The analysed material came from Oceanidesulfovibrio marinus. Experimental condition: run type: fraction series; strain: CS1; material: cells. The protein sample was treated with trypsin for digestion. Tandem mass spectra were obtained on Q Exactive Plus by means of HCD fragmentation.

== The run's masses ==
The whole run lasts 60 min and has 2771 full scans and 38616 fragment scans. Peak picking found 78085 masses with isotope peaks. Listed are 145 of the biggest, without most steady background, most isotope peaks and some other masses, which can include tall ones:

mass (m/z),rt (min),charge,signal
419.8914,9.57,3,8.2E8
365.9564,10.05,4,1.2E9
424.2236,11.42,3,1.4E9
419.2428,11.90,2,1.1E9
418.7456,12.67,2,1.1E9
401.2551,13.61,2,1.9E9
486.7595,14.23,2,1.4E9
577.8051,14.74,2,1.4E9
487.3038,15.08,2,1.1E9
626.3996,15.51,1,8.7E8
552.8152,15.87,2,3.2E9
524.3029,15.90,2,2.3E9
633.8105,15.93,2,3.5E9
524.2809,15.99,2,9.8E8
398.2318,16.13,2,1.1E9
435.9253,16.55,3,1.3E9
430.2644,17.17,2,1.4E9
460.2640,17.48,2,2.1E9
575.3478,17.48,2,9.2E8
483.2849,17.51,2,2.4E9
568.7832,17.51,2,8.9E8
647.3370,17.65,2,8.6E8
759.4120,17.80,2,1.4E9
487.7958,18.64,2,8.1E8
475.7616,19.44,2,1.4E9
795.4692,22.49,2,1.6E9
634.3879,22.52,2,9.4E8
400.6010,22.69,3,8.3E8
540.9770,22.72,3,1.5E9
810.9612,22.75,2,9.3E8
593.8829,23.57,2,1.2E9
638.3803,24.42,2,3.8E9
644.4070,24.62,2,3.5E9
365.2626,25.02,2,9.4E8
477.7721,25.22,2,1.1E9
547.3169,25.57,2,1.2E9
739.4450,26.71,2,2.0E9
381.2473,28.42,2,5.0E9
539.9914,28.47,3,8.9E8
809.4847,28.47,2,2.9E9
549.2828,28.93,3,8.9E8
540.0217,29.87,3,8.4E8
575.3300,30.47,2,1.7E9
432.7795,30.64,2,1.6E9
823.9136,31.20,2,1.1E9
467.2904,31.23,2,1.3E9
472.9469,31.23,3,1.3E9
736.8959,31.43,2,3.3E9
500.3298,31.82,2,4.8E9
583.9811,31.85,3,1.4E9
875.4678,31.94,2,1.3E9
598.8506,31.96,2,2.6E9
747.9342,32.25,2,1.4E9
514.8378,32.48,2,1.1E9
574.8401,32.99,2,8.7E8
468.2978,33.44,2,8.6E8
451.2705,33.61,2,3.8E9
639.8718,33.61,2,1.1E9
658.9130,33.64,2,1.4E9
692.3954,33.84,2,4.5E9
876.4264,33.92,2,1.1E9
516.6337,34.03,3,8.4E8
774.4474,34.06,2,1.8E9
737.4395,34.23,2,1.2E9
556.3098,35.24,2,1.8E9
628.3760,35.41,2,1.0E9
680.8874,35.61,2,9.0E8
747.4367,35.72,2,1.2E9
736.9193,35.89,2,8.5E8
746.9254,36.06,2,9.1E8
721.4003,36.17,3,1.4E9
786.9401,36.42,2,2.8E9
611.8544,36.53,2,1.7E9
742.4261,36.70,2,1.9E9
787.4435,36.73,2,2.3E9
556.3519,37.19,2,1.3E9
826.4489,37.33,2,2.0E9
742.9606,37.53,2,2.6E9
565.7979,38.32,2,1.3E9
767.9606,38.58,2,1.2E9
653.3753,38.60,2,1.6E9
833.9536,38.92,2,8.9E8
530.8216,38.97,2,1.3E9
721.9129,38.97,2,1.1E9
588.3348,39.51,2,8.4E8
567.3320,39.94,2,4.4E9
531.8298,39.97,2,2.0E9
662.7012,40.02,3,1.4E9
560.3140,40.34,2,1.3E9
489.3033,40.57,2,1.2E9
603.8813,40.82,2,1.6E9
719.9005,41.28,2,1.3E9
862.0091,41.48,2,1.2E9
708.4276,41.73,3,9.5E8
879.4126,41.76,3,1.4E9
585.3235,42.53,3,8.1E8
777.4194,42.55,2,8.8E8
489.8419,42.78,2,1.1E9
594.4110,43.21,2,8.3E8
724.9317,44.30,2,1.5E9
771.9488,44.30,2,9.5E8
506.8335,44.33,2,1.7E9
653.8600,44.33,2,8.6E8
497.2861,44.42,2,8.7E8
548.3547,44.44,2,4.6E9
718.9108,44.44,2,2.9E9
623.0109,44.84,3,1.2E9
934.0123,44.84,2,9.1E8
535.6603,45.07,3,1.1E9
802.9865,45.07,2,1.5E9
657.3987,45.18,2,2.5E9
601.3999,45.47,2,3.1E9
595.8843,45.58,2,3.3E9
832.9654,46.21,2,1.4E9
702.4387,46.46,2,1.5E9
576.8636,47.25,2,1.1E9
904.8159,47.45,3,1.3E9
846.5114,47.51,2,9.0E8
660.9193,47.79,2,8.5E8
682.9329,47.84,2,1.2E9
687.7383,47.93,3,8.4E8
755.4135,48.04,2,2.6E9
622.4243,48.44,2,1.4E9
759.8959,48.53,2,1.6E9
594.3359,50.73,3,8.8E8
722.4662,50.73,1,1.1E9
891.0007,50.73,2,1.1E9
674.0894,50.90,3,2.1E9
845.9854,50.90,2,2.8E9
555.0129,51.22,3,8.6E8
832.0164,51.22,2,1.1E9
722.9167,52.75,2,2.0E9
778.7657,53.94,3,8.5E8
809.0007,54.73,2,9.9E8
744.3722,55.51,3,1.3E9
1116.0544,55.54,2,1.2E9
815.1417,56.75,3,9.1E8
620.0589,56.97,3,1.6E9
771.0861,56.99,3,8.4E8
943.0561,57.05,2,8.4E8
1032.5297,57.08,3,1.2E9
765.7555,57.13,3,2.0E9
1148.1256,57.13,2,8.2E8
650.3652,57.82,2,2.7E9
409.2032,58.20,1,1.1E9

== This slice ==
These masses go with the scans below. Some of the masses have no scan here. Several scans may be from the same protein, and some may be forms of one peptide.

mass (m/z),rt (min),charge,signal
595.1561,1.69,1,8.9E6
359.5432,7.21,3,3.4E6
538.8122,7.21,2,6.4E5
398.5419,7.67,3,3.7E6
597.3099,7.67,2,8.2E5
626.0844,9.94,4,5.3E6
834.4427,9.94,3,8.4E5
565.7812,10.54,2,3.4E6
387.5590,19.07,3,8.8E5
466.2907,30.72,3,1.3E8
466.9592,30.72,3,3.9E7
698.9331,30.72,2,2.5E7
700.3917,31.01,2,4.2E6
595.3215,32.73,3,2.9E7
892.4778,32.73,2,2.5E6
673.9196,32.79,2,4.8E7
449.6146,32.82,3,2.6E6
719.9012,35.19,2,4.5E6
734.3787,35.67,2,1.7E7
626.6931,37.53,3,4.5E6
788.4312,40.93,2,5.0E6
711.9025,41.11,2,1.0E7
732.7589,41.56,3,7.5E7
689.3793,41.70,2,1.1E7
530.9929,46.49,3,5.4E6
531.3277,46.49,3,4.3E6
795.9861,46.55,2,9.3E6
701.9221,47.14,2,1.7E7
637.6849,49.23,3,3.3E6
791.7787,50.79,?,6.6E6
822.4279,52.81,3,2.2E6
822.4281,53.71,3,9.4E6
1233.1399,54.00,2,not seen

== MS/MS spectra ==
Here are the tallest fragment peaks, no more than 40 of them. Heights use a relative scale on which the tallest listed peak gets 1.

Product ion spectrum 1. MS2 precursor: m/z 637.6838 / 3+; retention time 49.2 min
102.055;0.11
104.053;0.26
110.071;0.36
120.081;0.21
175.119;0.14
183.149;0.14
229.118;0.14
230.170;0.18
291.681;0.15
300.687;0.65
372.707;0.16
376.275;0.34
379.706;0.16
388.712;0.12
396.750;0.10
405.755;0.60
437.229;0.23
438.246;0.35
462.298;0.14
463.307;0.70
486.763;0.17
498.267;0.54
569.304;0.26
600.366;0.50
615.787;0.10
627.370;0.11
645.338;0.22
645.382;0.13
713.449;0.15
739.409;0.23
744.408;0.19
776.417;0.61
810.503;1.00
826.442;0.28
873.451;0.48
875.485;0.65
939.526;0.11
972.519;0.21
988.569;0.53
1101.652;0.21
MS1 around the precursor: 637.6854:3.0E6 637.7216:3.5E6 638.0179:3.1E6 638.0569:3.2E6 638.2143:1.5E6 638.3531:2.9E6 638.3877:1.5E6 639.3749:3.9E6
Marked peaks: 175.119: y1 +R | 498.267: y4 +PPE | 569.304: y5 +A | 739.409: y7 +GI | 826.442: y8 +S | 939.526: y9 +L | 645.338: b4 | 744.408: b5 +V | 873.451: b6 +E | 972.519: b7 +V | 102.055: immonium E | 230.170: tag ion
Rank 1: (tmt)-DNSVVEVLSGIAPPER (confident, 99%)
Protein: diguanylate cyclase (DQK91_12930, A0A6P1ZFW3)

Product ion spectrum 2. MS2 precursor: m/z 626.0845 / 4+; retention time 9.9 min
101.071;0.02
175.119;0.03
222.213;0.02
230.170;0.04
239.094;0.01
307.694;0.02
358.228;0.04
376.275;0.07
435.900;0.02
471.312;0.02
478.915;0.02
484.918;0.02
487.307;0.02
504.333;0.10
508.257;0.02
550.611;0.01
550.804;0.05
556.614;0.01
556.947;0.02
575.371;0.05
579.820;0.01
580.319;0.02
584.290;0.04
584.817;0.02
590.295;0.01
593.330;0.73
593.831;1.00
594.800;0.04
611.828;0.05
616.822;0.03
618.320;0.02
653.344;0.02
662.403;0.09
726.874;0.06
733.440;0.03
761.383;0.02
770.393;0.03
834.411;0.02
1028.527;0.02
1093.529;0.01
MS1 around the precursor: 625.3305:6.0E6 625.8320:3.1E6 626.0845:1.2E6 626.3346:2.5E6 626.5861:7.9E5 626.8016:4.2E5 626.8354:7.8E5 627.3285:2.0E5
Marked peaks: 376.275: y1 +K(tmt) | 504.333: y2 +Q | 575.371: y3 +A | 662.403: y4 +S | 733.440: y5 +A | 307.694: b3^2 +(tmt)-RLD | 611.828: b9^2 | 726.874: b11^2 +TE | 484.918: b11^3 | 770.393: b12^2 +S | 834.411: b13^2 +Q | 556.614: b13^3 | 590.295: b14^3 +T | 487.307: y2-17 | 653.344: b10-18^2 | 761.383: b12-18^2 | 101.071: immonium Q | 230.170: tag ion | 556.947: b13^3 M+1
Rank 1: (tmt)-RLDQGHSAQTESQTASAQK(tmt) (confident, 99%)
Protein: Transcriptional regulator (DQK91_06235, A0A6P1ZJ36)

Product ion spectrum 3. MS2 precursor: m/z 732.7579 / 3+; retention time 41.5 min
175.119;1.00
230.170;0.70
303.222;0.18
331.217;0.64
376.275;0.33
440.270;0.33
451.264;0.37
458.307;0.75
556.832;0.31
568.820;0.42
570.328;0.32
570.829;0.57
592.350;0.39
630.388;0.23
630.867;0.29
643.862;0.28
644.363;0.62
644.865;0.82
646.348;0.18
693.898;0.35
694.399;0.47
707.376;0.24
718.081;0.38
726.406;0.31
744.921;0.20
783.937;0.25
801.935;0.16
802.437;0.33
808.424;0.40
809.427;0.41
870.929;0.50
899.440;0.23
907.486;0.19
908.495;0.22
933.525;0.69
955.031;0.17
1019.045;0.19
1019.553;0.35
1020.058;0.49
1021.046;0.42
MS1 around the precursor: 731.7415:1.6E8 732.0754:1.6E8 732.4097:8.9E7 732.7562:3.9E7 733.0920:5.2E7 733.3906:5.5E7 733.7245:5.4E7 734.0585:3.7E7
Marked peaks: 175.119: y1 +R | 630.388: y5 | 451.264: y7^2 +RD | 933.525: y17^2 | 331.217: b1 +(tmt)-T | 783.937: b13^2 | 955.031: b16^2 +QTL | 726.406: y13-18^2 | 303.222: a1 | 230.170: tag ion
Rank 1: (tmt)-TPVSIISVGPDRDQTLIR (fairly confident, 90%)
Protein: Adenylosuccinate synthetase (purA, A0ABX6NJT5)

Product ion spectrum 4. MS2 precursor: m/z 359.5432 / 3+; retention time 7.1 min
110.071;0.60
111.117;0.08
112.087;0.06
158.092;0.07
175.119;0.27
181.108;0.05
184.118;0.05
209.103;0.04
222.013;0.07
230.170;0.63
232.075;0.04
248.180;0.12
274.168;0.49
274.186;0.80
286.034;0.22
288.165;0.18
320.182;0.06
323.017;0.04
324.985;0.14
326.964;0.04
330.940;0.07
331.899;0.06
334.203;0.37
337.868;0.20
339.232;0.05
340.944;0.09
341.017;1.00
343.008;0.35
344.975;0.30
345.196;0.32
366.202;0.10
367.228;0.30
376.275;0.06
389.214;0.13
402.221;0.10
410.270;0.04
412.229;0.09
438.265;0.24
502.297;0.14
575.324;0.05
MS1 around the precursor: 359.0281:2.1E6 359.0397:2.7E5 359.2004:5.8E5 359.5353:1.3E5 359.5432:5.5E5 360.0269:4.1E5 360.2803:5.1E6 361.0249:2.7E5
Marked peaks: 175.119: y1 +R | 274.186: y2 +V | 389.214: y3 +D | 502.297: y4 +L | 320.182: y5^2 +H | 367.228: b1 +(tmt)-H | 184.118: b1^2 | 438.265: b2 +A | 575.324: b3 +H | 288.165: b3^2 | 402.221: b5^2 +LD | 158.092: y1-17 | 339.232: a1 | 410.270: a2 | 110.071: immonium H | 112.087: immonium R-17 | 230.170: tag ion
Rank 1: (tmt)-HAHLDVR (confident, 99%)
Protein: HAMP domain-containing protein (E8L03_16160, A0ABX6NL67)

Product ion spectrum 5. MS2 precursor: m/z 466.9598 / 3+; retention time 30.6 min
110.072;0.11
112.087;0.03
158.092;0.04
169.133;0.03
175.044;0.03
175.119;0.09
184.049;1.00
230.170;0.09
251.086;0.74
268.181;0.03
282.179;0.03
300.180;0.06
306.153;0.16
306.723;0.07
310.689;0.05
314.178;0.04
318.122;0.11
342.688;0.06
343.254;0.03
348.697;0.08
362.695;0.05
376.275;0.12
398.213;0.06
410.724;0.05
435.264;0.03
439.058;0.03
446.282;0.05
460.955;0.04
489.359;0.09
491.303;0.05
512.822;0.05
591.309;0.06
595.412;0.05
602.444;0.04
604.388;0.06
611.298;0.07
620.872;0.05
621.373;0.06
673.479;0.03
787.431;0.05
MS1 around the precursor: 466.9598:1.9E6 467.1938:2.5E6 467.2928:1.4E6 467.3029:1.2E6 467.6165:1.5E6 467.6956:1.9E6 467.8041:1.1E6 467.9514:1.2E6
Marked peaks: 376.275: y1 +K(tmt) | 489.359: y2 +L | 602.444: y3 +L | 673.479: y4 +A | 611.298: b3 +(tmt)-EHD | 306.153: b3^2 | 362.695: b4^2 +I | 398.213: b5^2 +A | 110.072: immonium H | 230.170: tag ion
Rank 1: (tmt)-EHDIALLK(tmt) picked at isotope +2 (confident, 99%)
Protein: Serine protease (DQK91_16920, A0A6P1ZEB2)

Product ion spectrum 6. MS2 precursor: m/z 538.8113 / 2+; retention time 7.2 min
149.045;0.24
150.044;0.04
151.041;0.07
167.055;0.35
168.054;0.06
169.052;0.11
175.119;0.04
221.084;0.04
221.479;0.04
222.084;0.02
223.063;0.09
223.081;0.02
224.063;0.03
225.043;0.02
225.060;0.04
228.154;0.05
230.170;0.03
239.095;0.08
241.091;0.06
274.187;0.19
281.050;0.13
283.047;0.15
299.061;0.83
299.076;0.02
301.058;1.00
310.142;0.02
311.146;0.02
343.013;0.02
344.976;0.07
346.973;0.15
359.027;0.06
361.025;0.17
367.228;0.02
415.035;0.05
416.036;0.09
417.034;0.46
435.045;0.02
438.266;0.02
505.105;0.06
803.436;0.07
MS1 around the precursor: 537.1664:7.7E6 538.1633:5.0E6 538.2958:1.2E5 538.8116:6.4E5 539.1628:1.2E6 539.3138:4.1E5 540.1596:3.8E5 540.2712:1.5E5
The same neutral mass as scan 4, in a different charge state and at about the same time. The peaks in common include scan 4's b1, b2, y1 and y2.
Marked peaks: 175.119: y1 +R | 274.187: y2 +V | 367.228: b1 +(tmt)-H | 438.266: b2 +A | 803.436: b5 +HLD | 230.170: tag ion
Rank 1: (tmt)-HAHLDVR (fairly confident, 90%)
Protein: HAMP domain-containing protein (E8L03_16160, A0ABX6NL67)

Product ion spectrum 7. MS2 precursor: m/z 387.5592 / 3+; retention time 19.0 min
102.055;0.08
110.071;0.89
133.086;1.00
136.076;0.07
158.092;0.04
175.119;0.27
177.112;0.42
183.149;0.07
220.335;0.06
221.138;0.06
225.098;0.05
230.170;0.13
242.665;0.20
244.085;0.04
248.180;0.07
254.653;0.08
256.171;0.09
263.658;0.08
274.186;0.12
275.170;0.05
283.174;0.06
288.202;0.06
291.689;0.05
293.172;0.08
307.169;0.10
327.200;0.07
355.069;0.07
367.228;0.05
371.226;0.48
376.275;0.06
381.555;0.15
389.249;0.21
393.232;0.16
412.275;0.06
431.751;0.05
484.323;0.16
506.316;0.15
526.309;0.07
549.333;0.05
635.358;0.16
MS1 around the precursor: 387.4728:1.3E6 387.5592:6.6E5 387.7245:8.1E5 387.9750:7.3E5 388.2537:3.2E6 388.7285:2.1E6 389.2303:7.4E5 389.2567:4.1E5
Marked peaks: 175.119: y1 +R | 288.202: y2 +L | 389.249: y3 +T | 526.309: y4 +H | 263.658: y4^2 | 393.232: b1 +(tmt)-Y | 506.316: b2 +L | 635.358: b3 +E | 158.092: y1-17 | 254.653: y4-18^2 | 381.555: parent-18^3 | 102.055: immonium E | 110.071: immonium H | 136.076: immonium Y | 230.170: tag ion
Rank 1: (tmt)-YLEHTLR (confident, 99%)
Protein: Adenylosuccinate synthetase (purA, A0ABX6NJT5)

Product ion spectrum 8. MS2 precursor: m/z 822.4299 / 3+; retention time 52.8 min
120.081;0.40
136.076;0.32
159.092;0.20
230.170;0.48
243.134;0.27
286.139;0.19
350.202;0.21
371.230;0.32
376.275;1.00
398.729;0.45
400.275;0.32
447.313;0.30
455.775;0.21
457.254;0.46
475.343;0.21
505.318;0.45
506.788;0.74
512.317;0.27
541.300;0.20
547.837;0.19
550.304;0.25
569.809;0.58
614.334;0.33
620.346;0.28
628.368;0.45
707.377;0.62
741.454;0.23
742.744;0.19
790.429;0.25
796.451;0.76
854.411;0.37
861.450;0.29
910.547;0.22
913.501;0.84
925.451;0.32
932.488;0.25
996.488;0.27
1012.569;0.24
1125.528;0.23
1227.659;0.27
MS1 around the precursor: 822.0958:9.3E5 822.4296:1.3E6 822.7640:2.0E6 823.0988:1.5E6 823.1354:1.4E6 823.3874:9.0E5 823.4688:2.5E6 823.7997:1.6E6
Marked peaks: 376.275: y1 +K(tmt) | 505.318: y2 +E | 620.346: y3 +D | 707.377: y4 +S | 854.411: y5 +M(ox) | 925.451: y6 +A | 996.488: y7 +A | 1125.528: y8 +E | 400.275: b2 +(tmt)-VA | 628.368: b4 +PM | 741.454: b5 +L | 913.501: b7 +GD | 1012.569: b8 +V | 1227.659: b11 +SGA | 861.450: y6-64 | 932.488: y7-64 | 243.134: int. LE | 286.139: int. LGD | 230.170: tag ion
Rank 1: (tmt)-VAPMLGDVSGALEAAM(ox)SDEK(tmt) (confident, 99%)
Protein: Adenylosuccinate synthetase (purA, A0ABX6NJT5)

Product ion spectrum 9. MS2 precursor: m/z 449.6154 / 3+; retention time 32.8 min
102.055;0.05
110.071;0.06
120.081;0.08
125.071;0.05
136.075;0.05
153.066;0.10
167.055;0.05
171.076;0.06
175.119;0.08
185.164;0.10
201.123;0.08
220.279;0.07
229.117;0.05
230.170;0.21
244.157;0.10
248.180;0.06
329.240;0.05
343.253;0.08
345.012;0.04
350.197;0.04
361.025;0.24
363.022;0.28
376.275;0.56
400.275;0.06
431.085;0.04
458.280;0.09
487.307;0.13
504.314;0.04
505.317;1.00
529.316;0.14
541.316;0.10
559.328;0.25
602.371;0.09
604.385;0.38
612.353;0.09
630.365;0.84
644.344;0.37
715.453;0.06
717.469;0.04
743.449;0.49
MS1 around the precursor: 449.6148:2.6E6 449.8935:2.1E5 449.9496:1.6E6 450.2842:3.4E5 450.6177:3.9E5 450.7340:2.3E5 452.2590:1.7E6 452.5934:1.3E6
Marked peaks: 376.275: y1 +K(tmt) | 505.317: y2 +E | 604.385: y3 +V | 717.469: y4 +L | 329.240: b1 +(tmt)-V | 458.280: b2 +E | 559.328: b3 +T | 630.365: b4 +A | 743.449: b5 +L | 487.307: y2-18 | 244.157: y2-18^2 | 541.316: b3-18 | 612.353: b4-18 | 602.371: a4 | 715.453: a5 | 201.123: int. VE-28 | 229.117: int. VE | 102.055: immonium E | 230.170: tag ion
Rank 1: (tmt)-VETALVEK(tmt) (confident, 99%)
Protein: Adenylosuccinate synthetase (purA, A0ABX6NJT5)

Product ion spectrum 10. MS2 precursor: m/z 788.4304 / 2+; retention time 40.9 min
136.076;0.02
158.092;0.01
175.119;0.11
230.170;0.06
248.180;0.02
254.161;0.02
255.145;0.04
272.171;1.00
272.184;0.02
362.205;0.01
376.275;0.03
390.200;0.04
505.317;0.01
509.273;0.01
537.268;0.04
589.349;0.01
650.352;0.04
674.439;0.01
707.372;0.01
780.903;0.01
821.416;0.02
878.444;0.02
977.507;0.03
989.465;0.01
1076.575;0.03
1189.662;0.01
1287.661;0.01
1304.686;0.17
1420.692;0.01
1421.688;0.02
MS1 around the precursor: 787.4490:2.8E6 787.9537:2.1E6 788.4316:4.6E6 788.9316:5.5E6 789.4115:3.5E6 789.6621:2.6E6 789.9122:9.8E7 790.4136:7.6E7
Marked peaks: 175.119: y1 +R | 272.171: y2 +P | 390.200: b1 +(tmt)-C(cam) | 537.268: b2 +F | 650.352: b3 +I | 707.372: b4 +G | 821.416: b5 +N | 878.444: b6 +G | 977.507: b7 +V | 1076.575: b8 +V | 1189.662: b9 +L | 1304.686: b10 +D | 158.092: y1-17 | 254.161: y2-18 | 255.145: y2-17 | 1287.661: b10-17 | 362.205: a1 | 509.273: a2 | 230.170: tag ion
Rank 1: (tmt)-C(cam)FIGNGVVLDPR (confident, 99%)
Protein: Adenylosuccinate synthetase (purA, A0ABX6NJT5)

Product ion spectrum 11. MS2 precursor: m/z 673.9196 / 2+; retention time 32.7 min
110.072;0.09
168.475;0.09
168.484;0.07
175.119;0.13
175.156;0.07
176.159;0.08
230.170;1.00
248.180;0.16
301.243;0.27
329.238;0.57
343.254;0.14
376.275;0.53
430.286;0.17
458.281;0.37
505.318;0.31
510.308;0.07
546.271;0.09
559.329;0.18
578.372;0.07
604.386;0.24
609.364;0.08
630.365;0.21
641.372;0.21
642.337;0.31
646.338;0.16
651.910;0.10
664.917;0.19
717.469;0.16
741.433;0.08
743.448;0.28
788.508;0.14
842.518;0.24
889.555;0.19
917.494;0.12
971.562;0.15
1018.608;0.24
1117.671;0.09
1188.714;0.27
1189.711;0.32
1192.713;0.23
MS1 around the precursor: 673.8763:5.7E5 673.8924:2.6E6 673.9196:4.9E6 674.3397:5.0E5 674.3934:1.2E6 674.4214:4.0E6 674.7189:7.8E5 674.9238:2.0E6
The same neutral mass as scan 9, at another charge and at about the same time. Recurring here: that scan's b2, b3, b4, b5, y1, y2, y3 and y4.
Marked peaks: 376.275: y1 +K(tmt) | 505.318: y2 +E | 604.386: y3 +V | 717.469: y4 +L | 788.508: y5 +A | 889.555: y6 +T | 329.238: b1 +(tmt)-V | 458.281: b2 +E | 559.329: b3 +T | 630.365: b4 +A | 743.448: b5 +L | 842.518: b6 +V | 971.562: b7 +E | 301.243: a1 | 430.286: a2 | 664.917: parent-18^2 | 230.170: tag ion
Rank 1: (tmt)-VETALVEK(tmt) (confident, 99%)
Protein: Adenylosuccinate synthetase (purA, A0ABX6NJT5)

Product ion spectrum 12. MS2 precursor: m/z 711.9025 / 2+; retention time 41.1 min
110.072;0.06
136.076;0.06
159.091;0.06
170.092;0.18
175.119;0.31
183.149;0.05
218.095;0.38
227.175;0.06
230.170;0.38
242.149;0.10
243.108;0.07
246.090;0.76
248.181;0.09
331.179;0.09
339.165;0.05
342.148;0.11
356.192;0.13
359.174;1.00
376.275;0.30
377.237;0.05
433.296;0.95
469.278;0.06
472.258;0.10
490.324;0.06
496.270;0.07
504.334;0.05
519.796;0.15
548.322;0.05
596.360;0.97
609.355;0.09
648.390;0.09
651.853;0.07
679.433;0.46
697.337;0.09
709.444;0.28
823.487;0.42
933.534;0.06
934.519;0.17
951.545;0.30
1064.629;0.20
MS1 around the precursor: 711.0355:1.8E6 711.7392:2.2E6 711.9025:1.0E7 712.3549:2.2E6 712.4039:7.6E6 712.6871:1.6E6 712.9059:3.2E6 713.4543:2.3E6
Marked peaks: 376.275: y1 +K(tmt) | 433.296: y2 +G | 596.360: y3 +Y | 709.444: y4 +L | 823.487: y5 +N | 951.545: y6 +Q | 1064.629: y7 +L | 246.090: b2 +NM | 359.174: b3 +L | 472.258: b4 +L | 934.519: y6-17 | 342.148: b3-17 | 697.337: b6-17 | 218.095: a2 | 331.179: a3 | 227.175: int. LL | 242.149: int. LQ | 243.108: int. QN | 356.192: int. LQN | 469.278: int. LLQN | 136.076: immonium Y | 230.170: tag ion
Rank 1: NMLLQNLYGK(tmt) (confident, 99%)
Protein: Adenylosuccinate synthetase (purA, A0ABX6NJT5)

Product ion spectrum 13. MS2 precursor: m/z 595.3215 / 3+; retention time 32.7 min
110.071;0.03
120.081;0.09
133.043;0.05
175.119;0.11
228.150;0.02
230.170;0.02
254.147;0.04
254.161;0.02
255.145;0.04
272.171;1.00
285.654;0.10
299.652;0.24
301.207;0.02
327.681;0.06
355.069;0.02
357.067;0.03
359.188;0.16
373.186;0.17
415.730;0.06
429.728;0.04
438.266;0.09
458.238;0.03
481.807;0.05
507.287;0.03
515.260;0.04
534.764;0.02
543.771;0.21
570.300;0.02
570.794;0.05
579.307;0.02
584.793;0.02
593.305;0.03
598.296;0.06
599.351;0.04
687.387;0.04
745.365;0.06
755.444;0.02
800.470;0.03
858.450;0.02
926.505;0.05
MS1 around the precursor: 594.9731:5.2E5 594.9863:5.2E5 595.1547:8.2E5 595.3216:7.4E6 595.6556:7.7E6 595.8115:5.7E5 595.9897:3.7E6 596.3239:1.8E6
Relative to scan 10, the neutral mass is about 208.10 Da heavier. Recurring here: that scan's y1 and y2. Shifted by that mass: scan 10's b1 to 598.296 (b3 here), b2 to 745.365 (b4 here), b3 to 858.450 (b5 here).
Marked peaks: 175.119: y1 +R | 272.171: y2 +P | 599.351: y5 +VLD | 755.444: y7 +GV | 926.505: y9 +GN | 301.207: b1 +(tmt)-A | 438.266: b2 +H | 598.296: b3 +C(cam) | 299.652: b3^2 | 745.365: b4 +F | 373.186: b4^2 | 858.450: b5 +I | 429.728: b5^2 | 458.238: b6^2 +G | 515.260: b7^2 +N | 543.771: b8^2 +G | 593.305: b9^2 +V | 254.161: y2-18 | 255.145: y2-17 | 534.764: b8-18^2 | 584.793: b9-17^2 | 570.300: a3 | 110.071: immonium H | 120.081: immonium F | 133.043: immonium C(cam) | 230.170: tag ion
Rank 1: (tmt)-AHC(cam)FIGNGVVLDPR (confident, 99%)
Protein: Adenylosuccinate synthetase (purA, A0ABX6NJT5)

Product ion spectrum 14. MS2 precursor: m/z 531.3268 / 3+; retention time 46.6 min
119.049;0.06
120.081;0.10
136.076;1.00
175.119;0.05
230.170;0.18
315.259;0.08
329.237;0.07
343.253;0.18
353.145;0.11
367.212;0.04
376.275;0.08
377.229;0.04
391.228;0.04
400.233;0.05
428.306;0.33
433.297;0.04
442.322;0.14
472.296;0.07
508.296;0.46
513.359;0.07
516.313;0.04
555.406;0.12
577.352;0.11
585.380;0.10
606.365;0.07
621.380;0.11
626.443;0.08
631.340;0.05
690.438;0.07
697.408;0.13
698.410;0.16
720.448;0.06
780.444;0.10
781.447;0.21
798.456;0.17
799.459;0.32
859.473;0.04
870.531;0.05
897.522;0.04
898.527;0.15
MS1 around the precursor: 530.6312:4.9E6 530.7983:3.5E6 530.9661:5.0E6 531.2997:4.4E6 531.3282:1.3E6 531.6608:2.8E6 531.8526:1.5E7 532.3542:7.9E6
Marked peaks: 376.275: y1 +K(tmt) | 433.297: y2 +G | 577.352: y4 +GS | 513.359: b3 +(tmt)-ALV | 626.443: b4 +L | 120.081: immonium F | 230.170: tag ion
Rank 1: (tmt)-ALVLFGPSGSGK(tmt) picked at isotope +1 (leaning, 70%)
Protein: ABC transporter ATP-binding protein (DQK91_11300, A0A6P1ZG60), if the peptide is right

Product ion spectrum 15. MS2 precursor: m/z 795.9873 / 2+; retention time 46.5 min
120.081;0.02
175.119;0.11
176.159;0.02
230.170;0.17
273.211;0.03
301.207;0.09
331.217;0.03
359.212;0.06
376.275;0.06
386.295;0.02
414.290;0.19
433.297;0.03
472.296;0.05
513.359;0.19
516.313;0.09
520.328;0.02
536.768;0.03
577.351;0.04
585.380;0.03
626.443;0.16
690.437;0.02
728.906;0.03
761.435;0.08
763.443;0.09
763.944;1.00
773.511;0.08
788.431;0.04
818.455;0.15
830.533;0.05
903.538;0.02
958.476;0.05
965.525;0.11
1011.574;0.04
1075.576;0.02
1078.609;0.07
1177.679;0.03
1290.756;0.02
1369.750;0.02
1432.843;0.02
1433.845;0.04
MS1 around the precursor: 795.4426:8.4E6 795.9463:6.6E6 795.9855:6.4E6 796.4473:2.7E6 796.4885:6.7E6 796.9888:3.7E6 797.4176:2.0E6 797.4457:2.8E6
Marked peaks: 376.275: y1 +K(tmt) | 433.297: y2 +G | 520.328: y3 +S | 577.351: y4 +G | 761.435: y6 +PS | 818.455: y7 +G | 965.525: y8 +F | 1078.609: y9 +L | 1177.679: y10 +V | 1290.756: y11 +L | 301.207: b1 +(tmt)-A | 414.290: b2 +L | 513.359: b3 +V | 626.443: b4 +L | 773.511: b5 +F | 830.533: b6 +G | 273.211: a1 | 386.295: a2 | 120.081: immonium F | 230.170: tag ion
Rank 1: (tmt)-ALVLFGPSGSGK(tmt) (confident, 99%)
Protein: ABC transporter ATP-binding protein (DQK91_11300, A0A6P1ZG60)

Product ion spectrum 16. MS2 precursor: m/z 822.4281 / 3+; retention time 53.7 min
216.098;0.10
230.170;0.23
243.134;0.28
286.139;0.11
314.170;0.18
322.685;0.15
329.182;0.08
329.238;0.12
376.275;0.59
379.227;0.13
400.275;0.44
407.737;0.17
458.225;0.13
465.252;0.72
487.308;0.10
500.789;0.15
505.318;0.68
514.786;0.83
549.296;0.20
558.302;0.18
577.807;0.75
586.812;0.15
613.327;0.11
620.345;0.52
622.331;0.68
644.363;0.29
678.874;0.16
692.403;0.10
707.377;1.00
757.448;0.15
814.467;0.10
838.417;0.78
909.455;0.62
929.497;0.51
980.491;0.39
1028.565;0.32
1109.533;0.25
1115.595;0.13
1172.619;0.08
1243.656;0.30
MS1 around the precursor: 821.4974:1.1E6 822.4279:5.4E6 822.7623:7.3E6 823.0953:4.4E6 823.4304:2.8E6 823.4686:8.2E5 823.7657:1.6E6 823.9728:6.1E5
Same precursor as scan 8. A modification may sit on another residue here, which would move the fragments between the two sites. The peaks in common include that scan's b2, y1, y2, y3 and y4.
Marked peaks: 376.275: y1 +K(tmt) | 505.318: y2 +E | 620.345: y3 +D | 707.377: y4 +S | 838.417: y5 +M | 909.455: y6 +A | 980.491: y7 +A | 1109.533: y8 +E | 329.238: b1 +(tmt)-V | 400.275: b2 +A | 644.363: b4 +PM(ox) | 757.448: b5 +L | 814.467: b6 +G | 929.497: b7 +D | 1028.565: b8 +V | 1115.595: b9 +S | 1172.619: b10 +G | 1243.656: b11 +A | 487.308: y2-18 | 216.098: int. SGA | 243.134: int. LE | 286.139: int. LGD | 314.170: int. ALE | 329.182: int. SGAL | 230.170: tag ion
Rank 1: (tmt)-VAPM(ox)LGDVSGALEAAMSDEK(tmt) (confident, 99%)
Protein: Adenylosuccinate synthetase (purA, A0ABX6NJT5)

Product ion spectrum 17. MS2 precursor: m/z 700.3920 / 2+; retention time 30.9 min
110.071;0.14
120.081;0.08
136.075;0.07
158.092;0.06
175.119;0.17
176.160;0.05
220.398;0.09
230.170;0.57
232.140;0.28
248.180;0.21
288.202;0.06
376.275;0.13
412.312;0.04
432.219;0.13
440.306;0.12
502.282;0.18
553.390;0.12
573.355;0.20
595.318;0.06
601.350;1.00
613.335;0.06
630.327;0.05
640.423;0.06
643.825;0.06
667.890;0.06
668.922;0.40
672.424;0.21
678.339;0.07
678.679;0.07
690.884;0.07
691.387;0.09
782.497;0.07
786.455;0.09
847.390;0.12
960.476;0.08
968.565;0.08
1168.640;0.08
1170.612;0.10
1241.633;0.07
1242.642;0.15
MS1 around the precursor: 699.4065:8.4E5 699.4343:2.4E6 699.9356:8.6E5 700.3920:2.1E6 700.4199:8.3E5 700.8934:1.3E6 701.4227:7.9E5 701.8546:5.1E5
Marked peaks: 175.119: y1 +R | 232.140: y2 +G | 432.219: y4 +AE | 847.390: y9 | 960.476: y10 +L | 440.306: b2 +(tmt)-PL | 553.390: b3 +L | 640.423: b4 +S | 782.497: b6 +AA | 968.565: b8 +GE | 1168.640: b10 +AE | 158.092: y1-17 | 412.312: a2 | 691.387: parent-18^2 | 230.170: tag ion
Rank 1: (tmt)-PLLSAAGEAEGR (confident, 99%)
Protein: HAMP domain-containing protein (E8L03_16160, A0ABX6NL67)

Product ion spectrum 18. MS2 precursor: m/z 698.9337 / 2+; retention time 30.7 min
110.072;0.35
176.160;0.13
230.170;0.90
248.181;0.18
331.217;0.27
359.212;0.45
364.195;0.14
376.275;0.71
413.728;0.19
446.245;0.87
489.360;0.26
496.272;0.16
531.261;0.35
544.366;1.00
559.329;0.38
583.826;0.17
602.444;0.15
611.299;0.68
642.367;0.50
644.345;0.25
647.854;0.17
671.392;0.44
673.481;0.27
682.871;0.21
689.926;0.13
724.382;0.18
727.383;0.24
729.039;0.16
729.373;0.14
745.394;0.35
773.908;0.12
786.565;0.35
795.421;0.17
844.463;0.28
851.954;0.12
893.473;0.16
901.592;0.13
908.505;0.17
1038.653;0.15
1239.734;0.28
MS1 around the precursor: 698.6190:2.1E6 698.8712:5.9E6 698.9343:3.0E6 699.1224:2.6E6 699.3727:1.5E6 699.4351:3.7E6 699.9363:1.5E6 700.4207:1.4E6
Marked peaks: 376.275: y1 +K(tmt) | 489.360: y2 +L | 602.444: y3 +L | 673.481: y4 +A | 786.565: y5 +I | 901.592: y6 +D | 1038.653: y7 +H | 359.212: b1 +(tmt)-E | 496.272: b2 +H | 611.299: b3 +D | 724.382: b4 +I | 795.421: b5 +A | 908.505: b6 +L | 331.217: a1 | 689.926: parent-18^2 | 110.072: immonium H | 230.170: tag ion
Rank 1: (tmt)-EHDIALLK(tmt) (confident, 99%)
Protein: Serine protease (DQK91_16920, A0A6P1ZEB2)

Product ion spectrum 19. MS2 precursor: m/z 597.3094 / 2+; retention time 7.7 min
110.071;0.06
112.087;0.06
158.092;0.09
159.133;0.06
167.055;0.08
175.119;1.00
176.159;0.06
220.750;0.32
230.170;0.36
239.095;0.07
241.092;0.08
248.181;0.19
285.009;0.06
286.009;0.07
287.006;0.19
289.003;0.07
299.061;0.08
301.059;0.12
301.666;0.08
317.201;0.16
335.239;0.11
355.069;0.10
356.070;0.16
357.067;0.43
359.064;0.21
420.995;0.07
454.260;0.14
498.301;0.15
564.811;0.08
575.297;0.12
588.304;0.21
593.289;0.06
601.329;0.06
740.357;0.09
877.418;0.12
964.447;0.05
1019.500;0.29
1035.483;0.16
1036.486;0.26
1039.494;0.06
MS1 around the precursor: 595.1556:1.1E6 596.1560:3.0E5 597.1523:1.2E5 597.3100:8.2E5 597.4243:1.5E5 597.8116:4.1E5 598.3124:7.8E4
Marked peaks: 175.119: y1 +R | 593.289: y5 | 740.357: y6 +F | 877.418: y7 +H | 317.201: b1 +(tmt)-S | 454.260: b2 +H | 601.329: b3 +F | 1019.500: b7 | 158.092: y1-17 | 588.304: parent-18^2 | 110.071: immonium H | 112.087: immonium R-17 | 230.170: tag ion
Rank 1: (tmt)-SHFTTTDR (fairly confident, 95%)
Protein: ABC transporter ATP-binding protein (DQK91_11300, A0A6P1ZG60)

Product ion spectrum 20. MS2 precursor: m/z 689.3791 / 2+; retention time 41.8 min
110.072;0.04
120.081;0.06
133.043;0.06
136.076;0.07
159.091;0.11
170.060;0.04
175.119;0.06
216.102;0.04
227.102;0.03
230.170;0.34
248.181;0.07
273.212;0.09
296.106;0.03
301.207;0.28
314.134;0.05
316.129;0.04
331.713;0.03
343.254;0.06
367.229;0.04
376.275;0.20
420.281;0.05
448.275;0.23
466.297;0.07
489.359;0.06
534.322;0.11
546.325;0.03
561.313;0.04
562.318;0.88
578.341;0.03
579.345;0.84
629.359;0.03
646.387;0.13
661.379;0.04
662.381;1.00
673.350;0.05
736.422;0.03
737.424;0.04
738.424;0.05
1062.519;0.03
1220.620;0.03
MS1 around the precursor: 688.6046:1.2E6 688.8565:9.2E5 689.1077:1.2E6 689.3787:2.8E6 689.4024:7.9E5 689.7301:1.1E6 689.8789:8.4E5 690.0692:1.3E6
Marked peaks: 175.119: y1 +R | 343.254: b1 +(tmt)-L | 120.081: immonium F | 159.091: immonium W | 230.170: tag ion
Rank 1: (tmt)-LVEFQGGWGR (tentative, 60%)
Protein: HAMP domain-containing protein (E8L03_16160, A0ABX6NL67), if the peptide is right

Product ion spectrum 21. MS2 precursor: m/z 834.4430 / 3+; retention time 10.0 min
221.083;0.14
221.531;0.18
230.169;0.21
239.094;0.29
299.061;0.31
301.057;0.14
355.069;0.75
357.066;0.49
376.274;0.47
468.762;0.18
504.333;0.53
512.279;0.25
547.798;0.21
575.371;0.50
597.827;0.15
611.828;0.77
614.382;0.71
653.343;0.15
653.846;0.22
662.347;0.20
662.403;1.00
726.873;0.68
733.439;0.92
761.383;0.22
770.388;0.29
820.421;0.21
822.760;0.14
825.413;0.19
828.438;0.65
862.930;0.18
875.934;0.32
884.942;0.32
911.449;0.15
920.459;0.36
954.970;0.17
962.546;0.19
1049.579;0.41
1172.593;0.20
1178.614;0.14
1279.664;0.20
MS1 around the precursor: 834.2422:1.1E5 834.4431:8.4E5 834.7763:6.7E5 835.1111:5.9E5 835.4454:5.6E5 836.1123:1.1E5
The same neutral mass as scan 2, at another charge and at about the same time. Recurring here: scan 2's b9^2, b11^2, b12^2, y1, y2, y3, y4 and y5.
Marked peaks: 376.274: y1 +K(tmt) | 504.333: y2 +Q | 575.371: y3 +A | 662.403: y4 +S | 733.439: y5 +A | 962.546: y7 +QT | 1049.579: y8 +S | 1178.614: y9 +E | 1279.664: y10 +T | 614.382: b3 +(tmt)-RLD | 468.762: b6^2 +QGH | 512.279: b7^2 +S | 547.798: b8^2 +A | 611.828: b9^2 +Q | 662.347: b10^2 +T | 726.873: b11^2 +E | 770.388: b12^2 +S | 884.942: b14^2 +QT | 920.459: b15^2 +A | 653.343: b10-18^2 | 761.383: b12-18^2 | 825.413: b13-18^2 | 875.934: b14-18^2 | 911.449: b15-18^2 | 954.970: b16-18^2 | 828.438: parent-18^3 | 230.169: tag ion | 653.846: b10-18^2 M+1
Rank 1: (tmt)-RLDQGHSAQTESQTASAQK(tmt) (confident, 99%)
Protein: Transcriptional regulator (DQK91_06235, A0A6P1ZJ36)

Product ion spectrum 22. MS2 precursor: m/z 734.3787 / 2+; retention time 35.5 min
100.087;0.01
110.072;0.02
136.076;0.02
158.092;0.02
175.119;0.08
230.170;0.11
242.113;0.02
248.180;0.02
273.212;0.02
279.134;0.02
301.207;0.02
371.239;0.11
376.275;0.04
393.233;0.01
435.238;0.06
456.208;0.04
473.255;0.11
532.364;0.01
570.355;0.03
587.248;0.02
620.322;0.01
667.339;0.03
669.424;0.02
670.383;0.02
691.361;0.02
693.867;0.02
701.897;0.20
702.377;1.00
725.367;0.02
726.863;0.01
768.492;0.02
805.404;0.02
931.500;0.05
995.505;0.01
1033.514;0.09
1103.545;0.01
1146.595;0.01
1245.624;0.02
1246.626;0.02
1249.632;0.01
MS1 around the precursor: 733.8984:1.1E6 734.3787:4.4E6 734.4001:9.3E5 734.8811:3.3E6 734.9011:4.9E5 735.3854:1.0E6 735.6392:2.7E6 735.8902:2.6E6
Marked peaks: 175.119: y1 +R | 435.238: y3 +LM(ox) | 995.505: y8 | 301.207: b1 +(tmt)-A | 473.255: b3 +GD | 620.322: b4 +F | 691.361: b5 +A | 805.404: b6 +N | 1033.514: b8 +LD | 1146.595: b9 +L | 158.092: y1-17 | 371.239: y3-64 | 931.500: y8-64 | 1103.545: y10-64 | 273.212: a1 | 702.377: parent-64^2 | 725.367: parent-18^2 | 230.170: tag ion
Rank 1: (tmt)-AGDFANLDLM(ox)R (confident, 99%)
Protein: Adenylosuccinate synthetase (purA, A0ABX6NJT5)

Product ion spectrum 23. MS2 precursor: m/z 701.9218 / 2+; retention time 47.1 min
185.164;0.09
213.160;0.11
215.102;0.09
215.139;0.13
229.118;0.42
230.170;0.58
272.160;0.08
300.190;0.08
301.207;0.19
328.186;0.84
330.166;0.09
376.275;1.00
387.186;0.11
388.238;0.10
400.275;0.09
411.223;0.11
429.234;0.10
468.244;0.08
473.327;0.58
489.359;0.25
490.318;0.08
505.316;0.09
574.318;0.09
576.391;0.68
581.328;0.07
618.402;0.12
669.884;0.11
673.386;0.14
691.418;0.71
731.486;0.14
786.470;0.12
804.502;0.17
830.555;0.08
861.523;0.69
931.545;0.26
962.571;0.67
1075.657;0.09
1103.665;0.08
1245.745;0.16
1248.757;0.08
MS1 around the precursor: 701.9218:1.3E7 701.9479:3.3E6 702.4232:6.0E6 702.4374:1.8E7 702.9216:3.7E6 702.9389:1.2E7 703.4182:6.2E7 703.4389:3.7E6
Marked peaks: 376.275: y1 +K(tmt) | 489.359: y2 +I | 576.391: y3 +S | 691.418: y4 +D | 804.502: y5 +L | 861.523: y6 +G | 962.571: y7 +T | 1075.657: y8 +L | 229.118: b2 +LD | 328.186: b3 +V | 581.328: b6-18 | 300.190: a3 | 185.164: int. VL-28 | 213.160: int. VL | 215.102: int. DV | 215.139: int. LT | 272.160: int. LTG | 387.186: int. TGLD | 429.234: int. DVLT | 230.170: tag ion
Rank 1: LDVLTGLDSIK(tmt) (confident, 99%)
Protein: Adenylosuccinate synthetase (purA, A0ABX6NJT5)

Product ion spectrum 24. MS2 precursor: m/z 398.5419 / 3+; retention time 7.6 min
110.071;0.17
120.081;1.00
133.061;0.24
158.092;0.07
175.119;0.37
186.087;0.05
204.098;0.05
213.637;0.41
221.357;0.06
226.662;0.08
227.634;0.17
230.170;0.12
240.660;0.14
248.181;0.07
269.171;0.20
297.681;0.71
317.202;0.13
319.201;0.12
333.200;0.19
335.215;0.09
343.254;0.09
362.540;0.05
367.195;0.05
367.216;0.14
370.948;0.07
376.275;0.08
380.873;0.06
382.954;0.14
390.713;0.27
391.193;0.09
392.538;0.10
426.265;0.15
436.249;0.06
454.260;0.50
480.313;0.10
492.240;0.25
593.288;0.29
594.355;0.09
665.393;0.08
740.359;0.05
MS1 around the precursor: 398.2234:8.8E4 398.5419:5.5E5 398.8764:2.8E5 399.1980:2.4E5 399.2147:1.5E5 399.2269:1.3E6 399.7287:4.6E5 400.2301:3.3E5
Same neutral mass as scan 19, in a different charge state and at about the same time. Recurring here: that scan's b1, b2, y1, y5 and y6.
Marked peaks: 175.119: y1 +R | 391.193: y3 +TD | 492.240: y4 +T | 593.288: y5 +T | 740.359: y6 +F | 317.202: b1 +(tmt)-S | 454.260: b2 +H | 227.634: b2^2 | 158.092: y1-17 | 436.249: b2-18 | 426.265: a2 | 392.538: parent-18^3 | 110.071: immonium H | 120.081: immonium F | 230.170: tag ion
Rank 1: (tmt)-SHFTTTDR (confident, 99%)
Protein: ABC transporter ATP-binding protein (DQK91_11300, A0A6P1ZG60)

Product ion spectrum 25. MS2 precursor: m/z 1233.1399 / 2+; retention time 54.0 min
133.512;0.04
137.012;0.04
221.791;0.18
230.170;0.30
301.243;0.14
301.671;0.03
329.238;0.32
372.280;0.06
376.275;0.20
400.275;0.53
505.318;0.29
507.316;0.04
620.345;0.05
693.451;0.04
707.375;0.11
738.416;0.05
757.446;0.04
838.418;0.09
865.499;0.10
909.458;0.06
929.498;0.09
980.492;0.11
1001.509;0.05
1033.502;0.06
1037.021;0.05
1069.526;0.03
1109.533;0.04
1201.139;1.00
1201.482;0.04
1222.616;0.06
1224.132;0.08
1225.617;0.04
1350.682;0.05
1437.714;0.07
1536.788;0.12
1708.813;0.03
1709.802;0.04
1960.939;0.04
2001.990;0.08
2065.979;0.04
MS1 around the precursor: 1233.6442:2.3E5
The same neutral mass as scan 8, at another charge. A modification may sit on another residue here, which would move the fragments between the two sites. Shared peaks include scan 8's b2, y1, y2, y3 and y4.
Marked peaks: 376.275: y1 +K(tmt) | 505.318: y2 +E | 620.345: y3 +D | 707.375: y4 +S | 838.418: y5 +M | 909.458: y6 +A | 980.492: y7 +A | 1109.533: y8 +E | 1222.616: y9 +L | 1350.682: y11 +GA | 1437.714: y12 +S | 1536.788: y13 +V | 1708.813: y15 +GD | 2065.979: y18 +PM(ox)L | 1033.502: y18^2 | 329.238: b1 +(tmt)-V | 400.275: b2 +A | 757.446: b5 +PM(ox)L | 929.498: b7 +GD | 1960.939: b18 | 2001.990: y18-64 | 1001.509: y18-64^2 | 693.451: b5-64 | 865.499: b7-64 | 301.243: a1 | 372.280: a2 | 1201.139: parent-64^2 | 1224.132: parent-18^2 | 230.170: tag ion
Rank 1: (tmt)-VAPM(ox)LGDVSGALEAAMSDEK(tmt) (confident, 99%)
Protein: Adenylosuccinate synthetase (purA, A0ABX6NJT5)

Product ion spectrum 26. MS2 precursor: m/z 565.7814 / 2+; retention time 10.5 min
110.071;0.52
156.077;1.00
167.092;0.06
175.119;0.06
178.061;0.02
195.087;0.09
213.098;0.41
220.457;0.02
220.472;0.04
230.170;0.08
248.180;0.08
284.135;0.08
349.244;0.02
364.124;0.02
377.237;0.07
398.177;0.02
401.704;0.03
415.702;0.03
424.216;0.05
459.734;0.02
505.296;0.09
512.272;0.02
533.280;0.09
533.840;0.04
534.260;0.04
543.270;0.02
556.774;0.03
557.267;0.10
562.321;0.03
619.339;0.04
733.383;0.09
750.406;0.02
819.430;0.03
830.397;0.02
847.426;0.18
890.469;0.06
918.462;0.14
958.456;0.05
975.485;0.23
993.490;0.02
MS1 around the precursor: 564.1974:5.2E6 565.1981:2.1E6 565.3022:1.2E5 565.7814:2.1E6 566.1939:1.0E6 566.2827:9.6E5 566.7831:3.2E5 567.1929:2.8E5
Marked peaks: 156.077: y1 +H | 213.098: y2 +G | 284.135: y3 +A | 398.177: y4 +N | 377.237: b1 +(tmt)-F | 505.296: b2 +Q | 562.321: b3 +G | 619.339: b4 +G | 733.383: b5 +N | 847.426: b6 +N | 918.462: b7 +A | 975.485: b8 +G | 195.087: y2-18 | 830.397: b6-17 | 958.456: b8-17 | 349.244: a1 | 819.430: a6 | 890.469: a7 | 556.774: parent-18^2 | 557.267: parent-17^2 | 110.071: immonium H | 230.170: tag ion
Rank 1: (tmt)-FQGGNNAGH (confident, 99%)
Protein: Adenylosuccinate synthetase (purA, A0ABX6NJT5)

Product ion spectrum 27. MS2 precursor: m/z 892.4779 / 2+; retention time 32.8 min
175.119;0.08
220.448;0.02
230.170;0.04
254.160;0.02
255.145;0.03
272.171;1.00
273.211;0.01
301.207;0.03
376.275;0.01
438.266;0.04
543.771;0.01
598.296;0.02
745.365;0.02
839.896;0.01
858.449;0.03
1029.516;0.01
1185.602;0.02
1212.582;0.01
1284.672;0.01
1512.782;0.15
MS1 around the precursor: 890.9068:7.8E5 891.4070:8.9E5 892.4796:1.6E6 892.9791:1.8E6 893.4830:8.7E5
Same neutral mass as scan 13, in a different charge state and at about the same time. Shared peaks include that scan's b1, b2, b3, b4, b5, b8^2, y1 and y2.
Marked peaks: 175.119: y1 +R | 272.171: y2 +P | 301.207: b1 +(tmt)-A | 438.266: b2 +H | 598.296: b3 +C(cam) | 745.365: b4 +F | 858.449: b5 +I | 1029.516: b7 +GN | 543.771: b8^2 +G | 1185.602: b9 +V | 1284.672: b10 +V | 1512.782: b12 +LD | 254.160: y2-18 | 255.145: y2-17 | 273.211: a1 | 230.170: tag ion
Rank 1: (tmt)-AHC(cam)FIGNGVVLDPR (confident, 99%)
Protein: Adenylosuccinate synthetase (purA, A0ABX6NJT5)

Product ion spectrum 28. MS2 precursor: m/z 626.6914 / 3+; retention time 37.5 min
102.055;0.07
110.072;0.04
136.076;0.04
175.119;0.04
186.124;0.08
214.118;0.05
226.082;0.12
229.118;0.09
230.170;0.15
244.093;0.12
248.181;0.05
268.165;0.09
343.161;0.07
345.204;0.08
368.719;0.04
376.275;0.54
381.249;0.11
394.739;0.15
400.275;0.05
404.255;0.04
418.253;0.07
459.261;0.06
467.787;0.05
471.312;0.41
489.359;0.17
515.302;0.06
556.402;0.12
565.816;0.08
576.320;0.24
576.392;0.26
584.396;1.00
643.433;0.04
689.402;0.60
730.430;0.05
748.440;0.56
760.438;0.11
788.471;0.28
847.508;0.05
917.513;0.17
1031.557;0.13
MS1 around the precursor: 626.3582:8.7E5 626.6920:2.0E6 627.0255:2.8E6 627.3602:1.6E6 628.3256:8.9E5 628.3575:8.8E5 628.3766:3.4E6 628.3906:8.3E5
Marked peaks: 376.275: y1 +K(tmt) | 489.359: y2 +L | 576.392: y3 +S | 748.440: y5 +GD | 847.508: y6 +V | 418.253: b2 +(tmt)-TS | 576.320: b4 +SA | 689.402: b5 +L | 788.471: b6 +V | 917.513: b7 +E | 1031.557: b8 +N | 730.430: y5-18 | 186.124: int. NV-28 | 214.118: int. NV | 226.082: int. EN-18 | 229.118: int. VE | 244.093: int. EN | 343.161: int. VEN | 102.055: immonium E | 230.170: tag ion
Rank 1: (tmt)-TSSALVENVGDSLK(tmt) (confident, 99%)
Protein: HAMP domain-containing protein (E8L03_16160, A0ABX6NL67)

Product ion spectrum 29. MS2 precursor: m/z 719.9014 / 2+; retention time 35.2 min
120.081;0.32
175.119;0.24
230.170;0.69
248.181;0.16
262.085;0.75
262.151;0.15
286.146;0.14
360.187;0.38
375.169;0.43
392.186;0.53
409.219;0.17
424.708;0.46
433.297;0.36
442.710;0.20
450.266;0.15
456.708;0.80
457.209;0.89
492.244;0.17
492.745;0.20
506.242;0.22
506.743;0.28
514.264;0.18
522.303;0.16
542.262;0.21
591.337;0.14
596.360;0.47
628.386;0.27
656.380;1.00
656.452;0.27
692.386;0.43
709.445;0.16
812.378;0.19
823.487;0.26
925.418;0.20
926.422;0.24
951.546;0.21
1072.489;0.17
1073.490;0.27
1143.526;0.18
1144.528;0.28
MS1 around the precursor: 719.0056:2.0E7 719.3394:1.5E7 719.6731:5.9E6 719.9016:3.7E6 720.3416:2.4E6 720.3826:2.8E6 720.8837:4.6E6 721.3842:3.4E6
Against scan 12, the neutral mass is about 16.00 Da heavier. The peaks in common include that scan's y2, y3, y4, y5 and y6. Moved by the same mass: that scan's b2 to 262.085, b3 to 375.169.
Marked peaks: 433.297: y2 +GK(tmt) | 596.360: y3 +Y | 709.445: y4 +L | 823.487: y5 +N | 951.546: y6 +Q | 262.085: b2 +NM(ox) | 375.169: b3 +L | 230.170: tag ion
Rank 1: NM(ox)LLQNLYGK(tmt) (confident, 99%)
Protein: Adenylosuccinate synthetase (purA, A0ABX6NJT5)

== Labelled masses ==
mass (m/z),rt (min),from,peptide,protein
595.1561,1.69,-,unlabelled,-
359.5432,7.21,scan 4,(tmt)-HAHLDVR,HAMP domain-containing protein (A0ABX6NL67)
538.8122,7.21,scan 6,(tmt)-HAHLDVR,HAMP domain-containing protein (A0ABX6NL67)
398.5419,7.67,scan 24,(tmt)-SHFTTTDR,ABC transporter ATP-binding protein (A0A6P1ZG60)
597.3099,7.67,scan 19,(tmt)-SHFTTTDR,ABC transporter ATP-binding protein (A0A6P1ZG60)
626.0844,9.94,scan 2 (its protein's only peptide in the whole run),(tmt)-RLDQGHSAQTESQTASAQK(tmt),Transcriptional regulator (A0A6P1ZJ36) (rests on one peptide)
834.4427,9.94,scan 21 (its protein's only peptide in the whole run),(tmt)-RLDQGHSAQTESQTASAQK(tmt),Transcriptional regulator (A0A6P1ZJ36) (rests on one peptide)
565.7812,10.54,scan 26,(tmt)-FQGGNNAGH,purA
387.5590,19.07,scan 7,(tmt)-YLEHTLR,purA
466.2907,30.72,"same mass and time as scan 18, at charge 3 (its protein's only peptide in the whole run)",(tmt)-EHDIALLK(tmt),Serine protease (A0A6P1ZEB2) (rests on one peptide)
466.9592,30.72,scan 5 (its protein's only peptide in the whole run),(tmt)-EHDIALLK(tmt) picked at isotope +2,Serine protease (A0A6P1ZEB2) (rests on one peptide)
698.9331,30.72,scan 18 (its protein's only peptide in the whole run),(tmt)-EHDIALLK(tmt),Serine protease (A0A6P1ZEB2) (rests on one peptide)
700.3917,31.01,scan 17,(tmt)-PLLSAAGEAEGR,HAMP domain-containing protein (A0ABX6NL67)
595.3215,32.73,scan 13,(tmt)-AHC(cam)FIGNGVVLDPR,purA
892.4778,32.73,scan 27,(tmt)-AHC(cam)FIGNGVVLDPR,purA
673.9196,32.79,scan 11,(tmt)-VETALVEK(tmt),purA
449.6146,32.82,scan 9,(tmt)-VETALVEK(tmt),purA
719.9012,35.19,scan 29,NM(ox)LLQNLYGK(tmt),purA
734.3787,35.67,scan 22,(tmt)-AGDFANLDLM(ox)R,purA
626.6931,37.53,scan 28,(tmt)-TSSALVENVGDSLK(tmt),HAMP domain-containing protein (A0ABX6NL67)
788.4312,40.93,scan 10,(tmt)-C(cam)FIGNGVVLDPR,purA
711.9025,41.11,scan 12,NMLLQNLYGK(tmt),purA
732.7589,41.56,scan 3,(tmt)-TPVSIISVGPDRDQTLIR,purA
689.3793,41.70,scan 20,(tmt)-LVEFQGGWGR (uncertain),"HAMP domain-containing protein (A0ABX6NL67), if the peptide is right"
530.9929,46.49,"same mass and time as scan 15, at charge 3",(tmt)-ALVLFGPSGSGK(tmt),ABC transporter ATP-binding protein (A0A6P1ZG60)
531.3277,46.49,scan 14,(tmt)-ALVLFGPSGSGK(tmt) picked at isotope +1 (uncertain),"ABC transporter ATP-binding protein (A0A6P1ZG60), if the peptide is right"
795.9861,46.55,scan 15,(tmt)-ALVLFGPSGSGK(tmt),ABC transporter ATP-binding protein (A0A6P1ZG60)
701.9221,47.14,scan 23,LDVLTGLDSIK(tmt),purA
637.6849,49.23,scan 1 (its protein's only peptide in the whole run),(tmt)-DNSVVEVLSGIAPPER,diguanylate cyclase (A0A6P1ZFW3) (rests on one peptide)
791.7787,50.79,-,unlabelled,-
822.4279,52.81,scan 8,(tmt)-VAPMLGDVSGALEAAM(ox)SDEK(tmt),purA
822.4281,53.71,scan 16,(tmt)-VAPM(ox)LGDVSGALEAAMSDEK(tmt),purA
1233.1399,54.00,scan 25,(tmt)-VAPM(ox)LGDVSGALEAAMSDEK(tmt),purA

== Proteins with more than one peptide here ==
- Scans 3, 7, 8, 9, 10, 11, 12, 13, 16, 22, 23, 25, 26, 27 and 29: 10 peptides of Adenylosuccinate synthetase (purA, A0ABX6NJT5). These scans cover residues 33-41, 64-77, 150-160, 163-180, 199-218, 334-344 and 402-426 of its 427 residues.
- Scans 4, 6, 17 and 28: 3 peptides of HAMP domain-containing protein (E8L03_16160, A0ABX6NL67). These scans cover residues 41-54, 280-291 and 716-722 of its 761 residues. Scan 20 may belong here too.
- Scans 15, 19 and 24: 2 peptides of ABC transporter ATP-binding protein (DQK91_11300, A0A6P1ZG60). These scans cover residues 22-41 of its 249 residues. Scan 14 may belong here too.